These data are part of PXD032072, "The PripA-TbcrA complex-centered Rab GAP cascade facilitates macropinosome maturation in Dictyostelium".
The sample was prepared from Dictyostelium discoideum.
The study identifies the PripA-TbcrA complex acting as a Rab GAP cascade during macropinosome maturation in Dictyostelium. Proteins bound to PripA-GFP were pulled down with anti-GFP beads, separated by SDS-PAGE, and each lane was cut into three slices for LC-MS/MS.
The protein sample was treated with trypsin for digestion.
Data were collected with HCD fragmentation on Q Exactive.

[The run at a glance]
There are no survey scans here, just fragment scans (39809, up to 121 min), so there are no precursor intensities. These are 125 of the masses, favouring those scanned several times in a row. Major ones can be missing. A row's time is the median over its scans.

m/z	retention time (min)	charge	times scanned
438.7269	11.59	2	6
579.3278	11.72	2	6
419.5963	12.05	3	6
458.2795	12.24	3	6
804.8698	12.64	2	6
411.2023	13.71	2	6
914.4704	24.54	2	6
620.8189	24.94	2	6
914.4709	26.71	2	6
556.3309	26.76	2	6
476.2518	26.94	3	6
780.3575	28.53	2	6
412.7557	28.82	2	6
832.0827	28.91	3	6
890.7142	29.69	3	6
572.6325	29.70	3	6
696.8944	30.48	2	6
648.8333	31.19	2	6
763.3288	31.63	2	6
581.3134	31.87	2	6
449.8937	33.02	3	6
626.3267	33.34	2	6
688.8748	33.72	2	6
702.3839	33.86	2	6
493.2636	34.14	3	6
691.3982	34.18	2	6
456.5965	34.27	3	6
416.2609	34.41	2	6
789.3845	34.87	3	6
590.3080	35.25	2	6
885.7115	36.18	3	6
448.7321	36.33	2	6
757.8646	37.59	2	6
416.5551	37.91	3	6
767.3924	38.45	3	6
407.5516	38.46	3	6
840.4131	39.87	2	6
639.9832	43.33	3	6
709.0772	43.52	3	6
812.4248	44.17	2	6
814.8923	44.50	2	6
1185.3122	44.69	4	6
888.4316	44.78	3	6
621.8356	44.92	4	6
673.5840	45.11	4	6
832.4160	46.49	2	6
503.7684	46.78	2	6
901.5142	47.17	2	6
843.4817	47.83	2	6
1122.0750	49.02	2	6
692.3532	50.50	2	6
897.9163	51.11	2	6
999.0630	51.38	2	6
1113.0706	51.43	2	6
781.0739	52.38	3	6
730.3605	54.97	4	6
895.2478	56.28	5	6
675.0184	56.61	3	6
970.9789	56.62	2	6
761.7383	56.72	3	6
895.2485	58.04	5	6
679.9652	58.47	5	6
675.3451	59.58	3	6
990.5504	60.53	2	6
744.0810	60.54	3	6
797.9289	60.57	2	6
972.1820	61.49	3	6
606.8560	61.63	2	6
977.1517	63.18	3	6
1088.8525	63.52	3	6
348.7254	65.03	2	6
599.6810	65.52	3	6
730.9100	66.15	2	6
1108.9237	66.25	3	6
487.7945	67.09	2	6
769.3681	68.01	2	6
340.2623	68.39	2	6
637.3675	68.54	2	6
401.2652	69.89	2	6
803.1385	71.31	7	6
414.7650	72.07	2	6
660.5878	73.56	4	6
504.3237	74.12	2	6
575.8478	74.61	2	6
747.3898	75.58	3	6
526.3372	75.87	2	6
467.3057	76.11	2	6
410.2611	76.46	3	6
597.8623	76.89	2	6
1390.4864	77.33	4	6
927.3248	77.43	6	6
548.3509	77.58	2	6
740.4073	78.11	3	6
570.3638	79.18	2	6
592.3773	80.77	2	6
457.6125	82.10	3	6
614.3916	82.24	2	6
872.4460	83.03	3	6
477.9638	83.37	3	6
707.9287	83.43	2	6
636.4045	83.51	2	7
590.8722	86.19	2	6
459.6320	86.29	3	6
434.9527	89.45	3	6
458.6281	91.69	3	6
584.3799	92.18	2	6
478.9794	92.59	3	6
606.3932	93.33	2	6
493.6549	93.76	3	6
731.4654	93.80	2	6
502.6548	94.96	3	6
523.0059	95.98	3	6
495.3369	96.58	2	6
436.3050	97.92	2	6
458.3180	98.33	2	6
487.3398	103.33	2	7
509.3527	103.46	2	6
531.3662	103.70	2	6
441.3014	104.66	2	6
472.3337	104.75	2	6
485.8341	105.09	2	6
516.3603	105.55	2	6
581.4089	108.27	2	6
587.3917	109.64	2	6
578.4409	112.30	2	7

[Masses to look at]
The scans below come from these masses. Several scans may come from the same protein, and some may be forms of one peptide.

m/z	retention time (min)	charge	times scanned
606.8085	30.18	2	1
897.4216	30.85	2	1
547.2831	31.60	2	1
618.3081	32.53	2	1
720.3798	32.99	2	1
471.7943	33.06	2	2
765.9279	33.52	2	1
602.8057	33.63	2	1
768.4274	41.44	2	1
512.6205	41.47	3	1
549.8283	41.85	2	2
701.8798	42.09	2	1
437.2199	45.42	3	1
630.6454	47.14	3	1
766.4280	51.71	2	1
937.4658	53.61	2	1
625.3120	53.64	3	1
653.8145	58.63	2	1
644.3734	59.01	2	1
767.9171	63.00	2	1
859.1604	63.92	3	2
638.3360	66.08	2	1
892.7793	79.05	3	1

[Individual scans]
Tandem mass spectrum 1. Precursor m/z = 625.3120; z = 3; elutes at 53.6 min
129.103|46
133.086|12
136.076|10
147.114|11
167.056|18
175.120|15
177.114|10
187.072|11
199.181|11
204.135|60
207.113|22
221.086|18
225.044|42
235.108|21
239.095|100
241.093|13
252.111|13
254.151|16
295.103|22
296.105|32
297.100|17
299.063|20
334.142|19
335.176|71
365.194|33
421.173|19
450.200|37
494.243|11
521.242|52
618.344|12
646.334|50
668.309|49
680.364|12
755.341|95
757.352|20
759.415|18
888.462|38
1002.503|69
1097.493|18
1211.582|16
Candidate sequences: {"EGIINHIENVSFADMGK": 0.99}
Protein: Vacuolin-A (vacA, O15706) (or a close relative)
Peak identities: y1 = 147.114, y2 = 204.135, y3 = 335.176, y4 = 450.200, y5 = 521.242, y6 = 668.309, y7 = 755.341, y10 = 1097.493, b2 = 187.072, y1-H2O = 129.103, b6-H2O = 646.334, b7-H2O = 759.415, b8-H2O = 888.462, b9-H2O = 1002.503, internal SF-CO = 207.113, internal SF = 235.108, internal NH = 252.111, internal FAD = 334.142, internal INH = 365.194, internal SFAD = 421.173

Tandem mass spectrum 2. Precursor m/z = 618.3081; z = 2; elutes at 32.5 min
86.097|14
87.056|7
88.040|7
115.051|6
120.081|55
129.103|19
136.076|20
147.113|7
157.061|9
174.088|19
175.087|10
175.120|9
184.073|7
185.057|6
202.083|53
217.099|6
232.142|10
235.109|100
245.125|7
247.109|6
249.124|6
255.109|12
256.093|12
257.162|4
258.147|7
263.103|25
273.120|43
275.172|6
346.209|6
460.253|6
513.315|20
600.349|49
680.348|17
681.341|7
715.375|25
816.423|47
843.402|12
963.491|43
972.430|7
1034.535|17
Candidate sequences: {"NSAFTDSPALGR": 0.99}
Protein: Vacuolin-A (vacA, O15706)
Peak identities: y1 = 175.120, y2 = 232.142, y5 = 513.315, y6 = 600.349, y7 = 715.375, y8 = 816.423, y9 = 963.491, y10 = 1034.535, b2 = 202.083, b3 = 273.120, b2-H2O = 184.073, b2-NH3 = 185.057, b3-H2O = 255.109, b3-NH3 = 256.093, a1 = 87.056, a2 = 174.088, a3 = 245.125, internal FT = 249.124, Imm-L/I = 86.097, Imm-D = 88.040, Imm-F = 120.081

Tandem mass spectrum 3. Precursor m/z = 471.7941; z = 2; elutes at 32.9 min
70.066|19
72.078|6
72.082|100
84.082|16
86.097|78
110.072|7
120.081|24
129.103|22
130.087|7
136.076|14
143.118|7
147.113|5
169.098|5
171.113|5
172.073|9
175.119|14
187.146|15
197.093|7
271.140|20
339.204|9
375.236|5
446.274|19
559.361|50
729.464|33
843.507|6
Candidate sequences: {"VNGILAVTR": 0.99}
Protein: Protein phosphatase 2C-related protein (DDB_G0284243, Q54PX6)
Peak identities: y1 = 175.119, y3 = 375.236, y4 = 446.274, y5 = 559.361, y7 = 729.464, y8 = 843.507, b3 = 271.140, b2-NH3 = 197.093, internal GI-CO = 143.118, internal GI = 171.113, internal NG = 172.073, Imm-V = 72.082, Imm-L/I = 86.097

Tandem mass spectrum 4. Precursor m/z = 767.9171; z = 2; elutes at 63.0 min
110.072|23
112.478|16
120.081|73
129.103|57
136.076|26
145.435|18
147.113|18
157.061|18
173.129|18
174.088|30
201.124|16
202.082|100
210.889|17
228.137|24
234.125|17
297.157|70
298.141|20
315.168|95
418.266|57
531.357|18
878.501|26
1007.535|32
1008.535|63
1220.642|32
Candidate sequences: {"NSINVEEAFISLAK": 0.99}
Protein: Ras-related protein Rab-8A (rab8A, P20790)
Peak identities: y1 = 147.113, y4 = 418.266, y5 = 531.357, y8 = 878.501, y9 = 1007.535, y11 = 1220.642, b2 = 202.082, b3 = 315.168, y1-H2O = 129.103, y2-NH3 = 201.124, b3-H2O = 297.157, b3-NH3 = 298.141, a2 = 174.088, internal IN = 228.137, Imm-F = 120.081

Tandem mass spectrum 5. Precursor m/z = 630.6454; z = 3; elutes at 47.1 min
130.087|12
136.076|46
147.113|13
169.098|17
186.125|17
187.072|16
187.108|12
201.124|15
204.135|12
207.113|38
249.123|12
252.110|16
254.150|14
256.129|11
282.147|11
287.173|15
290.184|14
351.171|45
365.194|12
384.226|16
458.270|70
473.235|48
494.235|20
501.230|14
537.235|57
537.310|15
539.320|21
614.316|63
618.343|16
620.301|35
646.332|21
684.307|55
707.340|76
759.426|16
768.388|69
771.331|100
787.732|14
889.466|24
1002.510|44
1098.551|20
Compared with scan 1, this peptide measures about 16.00 Da heavier. Shared peaks include that scan's b2, y1 and y2. Shifted by that mass: scan 1's y3 to 351.171, y5 to 537.235, y6 to 684.307, y7 to 771.331.
Candidate sequences: {"EGIINHIENVSFADM[+15.9949]GK": 0.90}
Protein: Vacuolin-A (vacA, O15706) (or a close relative)
Peak identities: y1 = 147.113, y2 = 204.135, y3 = 351.171, y5 = 537.235, y6 = 684.307, y7 = 771.331, b2 = 187.072, y1-NH3 = 130.087, y2-H2O = 186.125, y2-NH3 = 187.108, y3-CH4SO = 287.173, y5-CH4SO = 473.235, y6-CH4SO = 620.301, y7-CH4SO = 707.340, b3-H2O = 282.147, b6-H2O = 646.332, b9-H2O = 1002.510, internal INH = 365.194, internal NHIE = 494.235

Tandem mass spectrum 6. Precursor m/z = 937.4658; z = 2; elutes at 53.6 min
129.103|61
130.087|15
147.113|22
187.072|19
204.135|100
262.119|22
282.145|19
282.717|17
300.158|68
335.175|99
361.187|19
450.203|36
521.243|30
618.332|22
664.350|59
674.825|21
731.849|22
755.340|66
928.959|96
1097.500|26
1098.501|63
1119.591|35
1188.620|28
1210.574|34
Same neutral mass as scan 1, at another charge and at about the same time. Recurring here: that scan's b2, y1, y2, y3, y4, y5, y7 and y10.
Candidate sequences: {"EGIINHIENVSFADMGK": 0.99}
Protein: Vacuolin-A (vacA, O15706) (or a close relative)
Peak identities: y1 = 147.113, y2 = 204.135, y3 = 335.175, y4 = 450.203, y5 = 521.243, y7 = 755.340, y10 = 1097.500, y11 = 1210.574, b2 = 187.072, b3 = 300.158, b6 = 664.350, b10 = 1119.591, y1-H2O = 129.103, y1-NH3 = 130.087, b3-H2O = 282.145, b11-H2O = 1188.620, precursor-NH3^2+ = 928.959

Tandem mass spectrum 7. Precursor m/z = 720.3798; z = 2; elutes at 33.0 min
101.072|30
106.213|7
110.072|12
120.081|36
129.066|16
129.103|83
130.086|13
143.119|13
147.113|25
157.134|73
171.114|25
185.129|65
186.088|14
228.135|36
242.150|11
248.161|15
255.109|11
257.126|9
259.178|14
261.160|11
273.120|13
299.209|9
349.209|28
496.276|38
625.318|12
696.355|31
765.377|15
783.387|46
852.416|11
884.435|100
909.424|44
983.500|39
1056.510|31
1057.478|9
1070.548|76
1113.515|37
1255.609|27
Candidate sequences: {"LAGQSVTSAEFTTK": 0.99}
Protein: Vacuolin-A (vacA, O15706) (or a close relative)
Peak identities: y1 = 147.113, y2 = 248.161, y3 = 349.209, y4 = 496.276, y5 = 625.318, y6 = 696.355, y7 = 783.387, y8 = 884.435, y9 = 983.500, y12 = 1255.609, b2 = 185.129, b3 = 242.150, y1-H2O = 129.103, y1-NH3 = 130.086, y7-H2O = 765.377, a2 = 157.134, internal AG = 129.066, internal GQ = 186.088, internal GQS-H2O = 255.109, internal AGQ = 257.126, internal GQS = 273.120, Imm-Q = 101.072, Imm-F = 120.081

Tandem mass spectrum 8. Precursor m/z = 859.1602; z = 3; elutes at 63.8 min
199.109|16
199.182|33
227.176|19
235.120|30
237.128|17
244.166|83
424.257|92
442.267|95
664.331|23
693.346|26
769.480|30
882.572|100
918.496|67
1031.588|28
Candidate sequences: {"IIPHTGEVAITYNNGILTIIPTPK": 0.90}
Protein: Vacuolin-A (vacA, O15706)
Peak identities: y2 = 244.166, y4 = 442.267, y7 = 769.480, y8 = 882.572, b2 = 227.176, b9 = 918.496, b10 = 1031.588, y4-H2O = 424.257, a2 = 199.182, internal PT = 199.109, internal PH = 235.120

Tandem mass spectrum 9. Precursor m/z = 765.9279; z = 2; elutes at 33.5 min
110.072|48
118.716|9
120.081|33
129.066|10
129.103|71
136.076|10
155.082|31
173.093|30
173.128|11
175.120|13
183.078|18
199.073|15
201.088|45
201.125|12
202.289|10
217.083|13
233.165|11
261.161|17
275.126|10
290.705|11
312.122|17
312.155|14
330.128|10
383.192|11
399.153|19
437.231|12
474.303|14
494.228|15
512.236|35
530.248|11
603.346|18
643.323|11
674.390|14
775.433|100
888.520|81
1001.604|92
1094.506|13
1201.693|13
Candidate sequences: {"EAESLLITAEAQKK": 0.99}
Protein: Vacuolin-A (vacA, O15706)
Peak identities: y4 = 474.303, y5 = 603.346, y6 = 674.390, y7 = 775.433, y8 = 888.520, y9 = 1001.604, b2 = 201.088, b3 = 330.128, b5 = 530.248, b6 = 643.323, y1-H2O = 129.103, b2-H2O = 183.078, b3-H2O = 312.122, b4-H2O = 399.153, b5-H2O = 512.236, a2 = 173.093, internal SL-CO = 173.128, internal ES-H2O = 199.073, internal SL = 201.125, internal ES = 217.083

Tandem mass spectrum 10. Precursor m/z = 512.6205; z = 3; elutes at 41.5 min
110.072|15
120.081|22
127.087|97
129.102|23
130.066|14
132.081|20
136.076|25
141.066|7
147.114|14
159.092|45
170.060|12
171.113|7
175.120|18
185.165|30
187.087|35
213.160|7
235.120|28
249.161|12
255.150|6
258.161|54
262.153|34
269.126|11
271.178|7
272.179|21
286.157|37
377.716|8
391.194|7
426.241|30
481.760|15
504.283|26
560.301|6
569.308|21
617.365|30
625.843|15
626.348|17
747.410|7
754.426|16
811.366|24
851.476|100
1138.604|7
Candidate sequences: {"VWIGTQPHILESR": 0.95}
Protein: Vacuolin-A (vacA, O15706)
Peak identities: y1 = 175.120, y2 = 262.153, y3 = 391.194, y4 = 504.283, y5 = 617.365, y6 = 754.426, y6^2+ = 377.716, y7 = 851.476, y7^2+ = 426.241, y10^2+ = 569.308, y11^2+ = 625.843, b2 = 286.157, y8-NH3^2+ = 481.760, y10-H2O^2+ = 560.301, a2 = 258.161, internal IG = 171.113, internal PH = 235.120, Imm-H = 110.072, Imm-W = 159.092, y11^2+ 13C = 626.348

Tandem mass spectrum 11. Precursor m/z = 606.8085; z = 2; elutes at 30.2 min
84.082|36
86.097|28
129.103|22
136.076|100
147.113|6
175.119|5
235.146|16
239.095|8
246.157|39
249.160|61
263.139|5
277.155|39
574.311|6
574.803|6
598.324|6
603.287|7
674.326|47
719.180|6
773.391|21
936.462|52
Candidate sequences: {"YLYVANAGDAR": 0.99}
Protein: Protein phosphatase 2C-related protein (DDB_G0284243, Q54PX6)
Peak identities: y1 = 175.119, y2 = 246.157, y6 = 603.287, y7 = 674.326, y8 = 773.391, y9 = 936.462, b2 = 277.155, a2 = 249.160, internal YV-CO = 235.146, internal YV = 263.139, Imm-L/I = 86.097, Imm-Y = 136.076

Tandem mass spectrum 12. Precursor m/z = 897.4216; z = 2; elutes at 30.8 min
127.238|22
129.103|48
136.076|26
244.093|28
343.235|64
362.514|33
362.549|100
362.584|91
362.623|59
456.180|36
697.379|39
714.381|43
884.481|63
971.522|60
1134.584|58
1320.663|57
Candidate sequences: {"ENTEGEYSGIENQPVK": 0.90}
Protein: Isocitrate dehydrogenase [NAD] regulatory subunit A, mitochondrial (idhA, Q55BI2)
Peak identities: y3 = 343.235, y6 = 714.381, y8 = 884.481, y9 = 971.522, y10 = 1134.584, y12 = 1320.663, b2 = 244.093, y1-H2O = 129.103, b4-H2O = 456.180, Imm-Y = 136.076

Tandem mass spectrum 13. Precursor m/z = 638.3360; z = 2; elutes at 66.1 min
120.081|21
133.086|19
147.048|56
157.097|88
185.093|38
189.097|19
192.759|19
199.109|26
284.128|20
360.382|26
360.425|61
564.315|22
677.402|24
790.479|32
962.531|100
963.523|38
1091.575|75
Candidate sequences: {"SPEGDILELFR": 0.99}
Protein: Protein phosphatase 2C-related protein (DDB_G0284243, Q54PX6)
Peak identities: y4 = 564.315, y5 = 677.402, y6 = 790.479, y8 = 962.531, y9 = 1091.575, b2 = 185.093, a2 = 157.097, Imm-F = 120.081

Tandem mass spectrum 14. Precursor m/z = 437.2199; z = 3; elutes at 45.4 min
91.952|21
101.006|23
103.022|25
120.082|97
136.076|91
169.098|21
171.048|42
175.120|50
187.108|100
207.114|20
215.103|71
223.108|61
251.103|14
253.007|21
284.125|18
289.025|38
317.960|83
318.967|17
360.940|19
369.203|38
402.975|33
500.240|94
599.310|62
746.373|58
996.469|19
Candidate sequences: {"VDVSYFVMGHR": 0.99}
Protein: Vacuolin-A (vacA, O15706)
Peak identities: y1 = 175.120, y3 = 369.203, y4 = 500.240, y5 = 599.310, y6 = 746.373, y8 = 996.469, b2 = 215.103, a2 = 187.108, internal SY-CO = 223.108, internal SY = 251.103, Imm-F = 120.082, Imm-Y = 136.076

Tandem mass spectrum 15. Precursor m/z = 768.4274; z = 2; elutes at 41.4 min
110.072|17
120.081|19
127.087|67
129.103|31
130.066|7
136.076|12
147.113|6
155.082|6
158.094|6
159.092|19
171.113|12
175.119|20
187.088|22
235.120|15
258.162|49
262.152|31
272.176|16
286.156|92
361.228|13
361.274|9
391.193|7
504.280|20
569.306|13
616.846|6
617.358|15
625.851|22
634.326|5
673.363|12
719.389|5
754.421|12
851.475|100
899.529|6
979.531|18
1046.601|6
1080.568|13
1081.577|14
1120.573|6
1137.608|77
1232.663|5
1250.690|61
The same neutral mass as scan 10, at another charge and at about the same time. Recurring here: scan 10's y2, y3, y4, y5, y6, y7, y10^2+ and y11^2+.
Candidate sequences: {"VWIGTQPHILESR": 0.99}
Protein: Vacuolin-A (vacA, O15706)
Peak identities: y1 = 175.119, y2 = 262.152, y3 = 391.193, y4 = 504.280, y5 = 617.358, y6 = 754.421, y7 = 851.475, y8 = 979.531, y9 = 1080.568, y10 = 1137.608, y10^2+ = 569.306, y11 = 1250.690, y11^2+ = 625.851, b2 = 286.156, y1-NH3 = 158.094, y10-NH3 = 1120.573, y11-H2O = 1232.663, y11-H2O^2+ = 616.846, a2 = 258.162, internal IG = 171.113, internal PH = 235.120, Imm-H = 110.072, Imm-W = 159.092, y9 13C = 1081.577

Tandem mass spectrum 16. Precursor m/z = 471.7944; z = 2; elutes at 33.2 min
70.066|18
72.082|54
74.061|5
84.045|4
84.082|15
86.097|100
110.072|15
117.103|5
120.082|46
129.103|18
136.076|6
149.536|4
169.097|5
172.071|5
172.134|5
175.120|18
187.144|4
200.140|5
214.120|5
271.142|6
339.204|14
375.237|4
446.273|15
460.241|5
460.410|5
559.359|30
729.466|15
The same precursor as scan 3 and at about the same time. The peaks in common include scan 3's b3, y1, y3, y4, y5 and y7.
Candidate sequences: {"VNGILAVTR": 0.99}
Protein: Protein phosphatase 2C-related protein (DDB_G0284243, Q54PX6)
Peak identities: y1 = 175.120, y3 = 375.237, y4 = 446.273, y5 = 559.359, y7 = 729.466, b2 = 214.120, b3 = 271.142, internal NG = 172.071, Imm-V = 72.082, Imm-T = 74.061, Imm-L/I = 86.097

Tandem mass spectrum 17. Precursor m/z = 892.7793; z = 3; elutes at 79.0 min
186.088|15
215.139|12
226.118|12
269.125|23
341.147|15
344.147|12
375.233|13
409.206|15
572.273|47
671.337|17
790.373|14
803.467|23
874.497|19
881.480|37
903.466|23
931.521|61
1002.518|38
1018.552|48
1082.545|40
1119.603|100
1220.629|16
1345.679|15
Candidate sequences: {"NATLYITPQDAGAFMNSPLVYFDK": 0.90}
Protein: Vacuolin-A (vacA, O15706)
Peak identities: y3 = 409.206, y4 = 572.273, y5 = 671.337, y7 = 881.480, y9 = 1082.545, b2 = 186.088, b9 = 1002.518, b3-H2O = 269.125
Probable second peptide in the scan: FKEGDNVLVVEDLVTSGASVLETVR (3+), giving y3 = 375.233, b7 = 790.373, y8 = 874.497, y9 = 931.521, y10 = 1018.552

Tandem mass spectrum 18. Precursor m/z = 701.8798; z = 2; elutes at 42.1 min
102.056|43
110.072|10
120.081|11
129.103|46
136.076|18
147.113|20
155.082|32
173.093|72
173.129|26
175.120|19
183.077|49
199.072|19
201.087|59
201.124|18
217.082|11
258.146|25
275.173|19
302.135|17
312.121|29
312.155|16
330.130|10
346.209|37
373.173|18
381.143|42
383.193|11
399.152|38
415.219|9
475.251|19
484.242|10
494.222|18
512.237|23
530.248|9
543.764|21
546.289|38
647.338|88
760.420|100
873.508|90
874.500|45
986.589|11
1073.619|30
Compared with scan 9, this peptide measures about 128.10 Da lighter. Recurring here: scan 9's b2, b3 and b5. Moved by the same mass: scan 9's y4 to 346.209 (y3 here), y5 to 475.251 (y4 here), y6 to 546.289 (y5 here), y7 to 647.338 (y6 here), y8 to 760.420 (y7 here).
Candidate sequences: {"EAESLLITAEAQK": 0.99}
Protein: Vacuolin-A (vacA, O15706)
Peak identities: y1 = 147.113, y2 = 275.173, y3 = 346.209, y4 = 475.251, y5 = 546.289, y6 = 647.338, y7 = 760.420, y8 = 873.508, y9 = 986.589, y10 = 1073.619, b2 = 201.087, b3 = 330.130, b5 = 530.248, y1-H2O = 129.103, y2-NH3 = 258.146, b2-H2O = 183.077, b3-H2O = 312.121, b4-H2O = 399.152, b5-H2O = 512.237, a1 = 102.056, a2 = 173.093, a3 = 302.135, internal SL-CO = 173.129, internal ES-H2O = 199.072, internal SL = 201.124, internal ES = 217.082, internal TAEA = 373.173, internal ITAE = 415.219

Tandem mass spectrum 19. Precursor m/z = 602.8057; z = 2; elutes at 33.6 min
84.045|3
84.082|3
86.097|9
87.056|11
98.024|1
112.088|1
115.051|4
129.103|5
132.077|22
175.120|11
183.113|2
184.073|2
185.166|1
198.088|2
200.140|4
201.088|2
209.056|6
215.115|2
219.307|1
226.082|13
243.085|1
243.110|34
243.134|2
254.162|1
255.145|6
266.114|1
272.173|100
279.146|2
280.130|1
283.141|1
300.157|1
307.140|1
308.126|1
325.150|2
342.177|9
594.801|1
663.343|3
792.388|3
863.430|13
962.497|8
Candidate sequences: {"NQVAELYDPR": 0.99}
Protein: Vacuolin-A (vacA, O15706)
Peak identities: y1 = 175.120, y2 = 272.173, y5 = 663.343, y6 = 792.388, y7 = 863.430, y8 = 962.497, b2 = 243.110, b3 = 342.177, y2-H2O = 254.162, y2-NH3 = 255.145, b2-NH3 = 226.082, b3-NH3 = 325.150, a1 = 87.056, a2 = 215.115, internal AE = 201.088, internal EL = 243.134, internal VAE = 300.157, Imm-E-H2O = 84.045, Imm-L/I = 86.097, Imm-R-NH3 = 112.088

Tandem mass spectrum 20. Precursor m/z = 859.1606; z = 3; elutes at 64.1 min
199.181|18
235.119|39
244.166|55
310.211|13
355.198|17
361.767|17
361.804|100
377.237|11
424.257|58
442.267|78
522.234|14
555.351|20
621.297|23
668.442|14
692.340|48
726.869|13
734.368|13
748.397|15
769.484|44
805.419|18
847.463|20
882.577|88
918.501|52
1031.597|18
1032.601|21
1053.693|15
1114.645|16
The same precursor as scan 8 and at about the same time. The peaks in common include that scan's b9, b10, y2, y4, y7 and y8.
Candidate sequences: {"IIPHTGEVAITYNNGILTIIPTPK": 0.90}
Protein: Vacuolin-A (vacA, O15706)
Peak identities: y2 = 244.166, y4 = 442.267, y5 = 555.351, y6 = 668.442, y7 = 769.484, y8 = 882.577, b7 = 748.397, b8 = 847.463, b9 = 918.501, b10 = 1031.597, y4-H2O = 424.257, b11-H2O = 1114.645, a2 = 199.181, internal PH = 235.119, internal PHTGE = 522.234, internal PHTGEV = 621.297, b10 13C = 1032.601

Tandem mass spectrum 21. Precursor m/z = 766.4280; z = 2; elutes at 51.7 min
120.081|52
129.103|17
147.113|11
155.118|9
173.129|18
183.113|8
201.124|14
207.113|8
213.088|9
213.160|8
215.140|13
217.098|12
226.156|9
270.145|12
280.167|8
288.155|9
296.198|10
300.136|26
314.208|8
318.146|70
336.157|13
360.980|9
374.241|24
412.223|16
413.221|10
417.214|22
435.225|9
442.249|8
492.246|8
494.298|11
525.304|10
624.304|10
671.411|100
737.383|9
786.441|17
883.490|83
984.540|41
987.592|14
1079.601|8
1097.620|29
Candidate sequences: {"FSTVLTPDPTVNIK": 0.99}
Protein: Vacuolin-A (vacA, O15706)
Peak identities: y1 = 147.113, y3 = 374.241, y6 = 671.411, y7 = 786.441, y8 = 883.490, y8^2+ = 442.249, y9 = 984.540, y10 = 1097.620, b3 = 336.157, b4 = 435.225, y1-H2O = 129.103, b2-H2O = 217.098, b3-H2O = 318.146, b4-H2O = 417.214, a2 = 207.113, internal TV-CO = 173.129, internal TV-H2O = 183.113, internal TV = 201.124, internal PD = 213.088, internal VL = 213.160, internal LT = 215.140, internal STV-H2O = 270.145, internal STV = 288.155, internal TVL-H2O = 296.198, internal TVL = 314.208, internal PTVN = 412.223, internal PTVNI = 525.304, internal PDPTVN = 624.304, Imm-F = 120.081

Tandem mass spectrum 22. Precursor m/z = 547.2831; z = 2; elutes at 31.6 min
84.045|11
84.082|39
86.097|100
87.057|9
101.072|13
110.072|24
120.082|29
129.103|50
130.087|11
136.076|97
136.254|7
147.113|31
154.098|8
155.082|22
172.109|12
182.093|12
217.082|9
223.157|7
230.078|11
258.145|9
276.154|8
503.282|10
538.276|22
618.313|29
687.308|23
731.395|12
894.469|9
Candidate sequences: {"QAYLDNLEK": 0.98}
Protein: ZZ-type zinc finger-containing protein (DDB_G0276057, Q75JM6)
Peak identities: y1 = 147.113, y2 = 276.154, y4 = 503.282, y5 = 618.313, y6 = 731.395, y7 = 894.469, y1-H2O = 129.103, y1-NH3 = 130.087, y2-H2O = 258.145, b2-H2O = 182.093, b6-H2O = 687.308, a1 = 101.072, a2 = 172.109, precursor-H2O^2+ = 538.276, internal DN = 230.078, Imm-E-H2O = 84.045, Imm-K-NH3 = 84.082, Imm-L/I = 86.097, Imm-N = 87.057, Imm-Y = 136.076

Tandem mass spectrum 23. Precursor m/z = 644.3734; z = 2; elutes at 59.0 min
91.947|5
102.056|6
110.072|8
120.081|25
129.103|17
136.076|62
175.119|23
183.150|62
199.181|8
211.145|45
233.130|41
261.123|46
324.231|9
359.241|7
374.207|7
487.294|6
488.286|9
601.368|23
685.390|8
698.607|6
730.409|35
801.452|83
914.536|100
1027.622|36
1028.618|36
Candidate sequences: {"YPILAEIELAR": 0.99}
Protein: Vacuolin-A (vacA, O15706)
Peak identities: y1 = 175.119, y3 = 359.241, y4 = 488.286, y5 = 601.368, y6 = 730.409, y7 = 801.452, y8 = 914.536, y9 = 1027.622, b2 = 261.123, b3 = 374.207, b4 = 487.294, a2 = 233.130, internal PI-CO = 183.150, internal PI = 211.145, internal PIL = 324.231, Imm-E = 102.056, Imm-Y = 136.076, y9 13C = 1028.618

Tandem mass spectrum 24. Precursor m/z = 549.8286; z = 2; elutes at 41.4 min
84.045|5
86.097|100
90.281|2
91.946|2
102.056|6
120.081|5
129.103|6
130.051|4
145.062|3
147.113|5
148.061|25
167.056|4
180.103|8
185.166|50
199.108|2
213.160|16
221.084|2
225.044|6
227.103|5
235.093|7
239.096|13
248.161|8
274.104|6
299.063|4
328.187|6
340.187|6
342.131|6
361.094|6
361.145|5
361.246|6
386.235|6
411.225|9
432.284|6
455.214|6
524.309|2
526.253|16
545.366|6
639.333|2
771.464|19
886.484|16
Candidate sequences: {"IVDPELAITK": 0.50, "IVDPEIALTK": 0.50}
Protein: Vacuolin-A (vacA, O15706) (or a close relative)
Peak identities for the first candidate: y1 = 147.113, y2 = 248.161, y3 = 361.246, y4 = 432.284, y5 = 545.366, y7 = 771.464, y7^2+ = 386.235, y8 = 886.484, b2 = 213.160, b3 = 328.187, y1-H2O = 129.103, a2 = 185.166, internal PE-CO = 199.108, internal PE = 227.103, internal PEL = 340.187, internal DPE = 342.131, internal PELA = 411.225, internal DPEL = 455.214, internal PELAI = 524.309, Imm-E-H2O = 84.045, Imm-L/I = 86.097, Imm-E = 102.056

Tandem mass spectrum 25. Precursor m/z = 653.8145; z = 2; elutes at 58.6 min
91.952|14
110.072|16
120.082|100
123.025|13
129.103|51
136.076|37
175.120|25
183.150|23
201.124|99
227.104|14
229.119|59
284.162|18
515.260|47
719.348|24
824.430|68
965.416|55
Candidate sequences: {"DLIDMGFPENR": 0.99}
Protein: ZZ-type zinc finger-containing protein (DDB_G0276057, Q75JM6)
Peak identities: y1 = 175.120, y4 = 515.260, y6 = 719.348, y8 = 965.416, b2 = 229.119, a2 = 201.124, internal PE = 227.104, Imm-F = 120.082

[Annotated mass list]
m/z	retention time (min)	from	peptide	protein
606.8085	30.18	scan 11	YLYVANAGDAR	Protein phosphatase 2C-related protein (Q54PX6)
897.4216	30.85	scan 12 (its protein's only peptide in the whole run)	ENTEGEYSGIENQPVK	idhA (rests on one peptide)
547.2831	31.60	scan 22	QAYLDNLEK	ZZ-type zinc finger-containing protein (Q75JM6)
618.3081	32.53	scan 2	NSAFTDSPALGR	vacA
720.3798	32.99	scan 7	LAGQSVTSAEFTTK	vacA (or a close relative)
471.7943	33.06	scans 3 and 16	VNGILAVTR	Protein phosphatase 2C-related protein (Q54PX6)
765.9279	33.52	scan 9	EAESLLITAEAQKK	vacA
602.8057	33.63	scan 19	NQVAELYDPR	vacA
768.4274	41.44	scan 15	VWIGTQPHILESR	vacA
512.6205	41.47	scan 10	VWIGTQPHILESR	vacA
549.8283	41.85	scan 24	IVDPELAITK (I or L uncertain)	vacA (or a close relative)
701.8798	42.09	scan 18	EAESLLITAEAQK	vacA
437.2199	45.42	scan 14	VDVSYFVMGHR	vacA
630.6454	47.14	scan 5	EGIINHIENVSFADM[+15.9949]GK	vacA (or a close relative)
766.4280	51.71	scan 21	FSTVLTPDPTVNIK	vacA
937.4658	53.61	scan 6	EGIINHIENVSFADMGK	vacA (or a close relative)
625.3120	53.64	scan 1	EGIINHIENVSFADMGK	vacA (or a close relative)
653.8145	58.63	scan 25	DLIDMGFPENR	ZZ-type zinc finger-containing protein (Q75JM6)
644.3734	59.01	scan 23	YPILAEIELAR	vacA
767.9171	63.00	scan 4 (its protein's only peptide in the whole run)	NSINVEEAFISLAK	rab8A (rests on one peptide)
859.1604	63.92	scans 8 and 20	IIPHTGEVAITYNNGILTIIPTPK	vacA
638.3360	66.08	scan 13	SPEGDILELFR	Protein phosphatase 2C-related protein (Q54PX6)
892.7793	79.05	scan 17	NATLYITPQDAGAFMNSPLVYFDK	vacA

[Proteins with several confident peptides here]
- Scans 1, 2, 5, 6, 7, 8, 9, 10, 14, 15, 17, 18, 19, 20, 21, 23 and 24: 13 peptides of Vacuolin-A (vacA, O15706). These scans cover residues 77-88, 93-113, 117-130, 215-227, 268-291, 362-371, 375-391, 459-472, 519-532, 544-554 and 562-585 of its 598 residues. 3 of the peptides could also come from a close relative.
- Scans 3, 11, 13 and 16: 3 peptides of Protein phosphatase 2C-related protein (DDB_G0284243, Q54PX6). These scans cover residues 217-227, 264-274 and 313-321 of its 403 residues.
- Scans 22 and 25: 2 peptides of ZZ-type zinc finger-containing protein (DDB_G0276057, Q75JM6). These scans cover residues 130-138 and 191-201 of its 540 residues.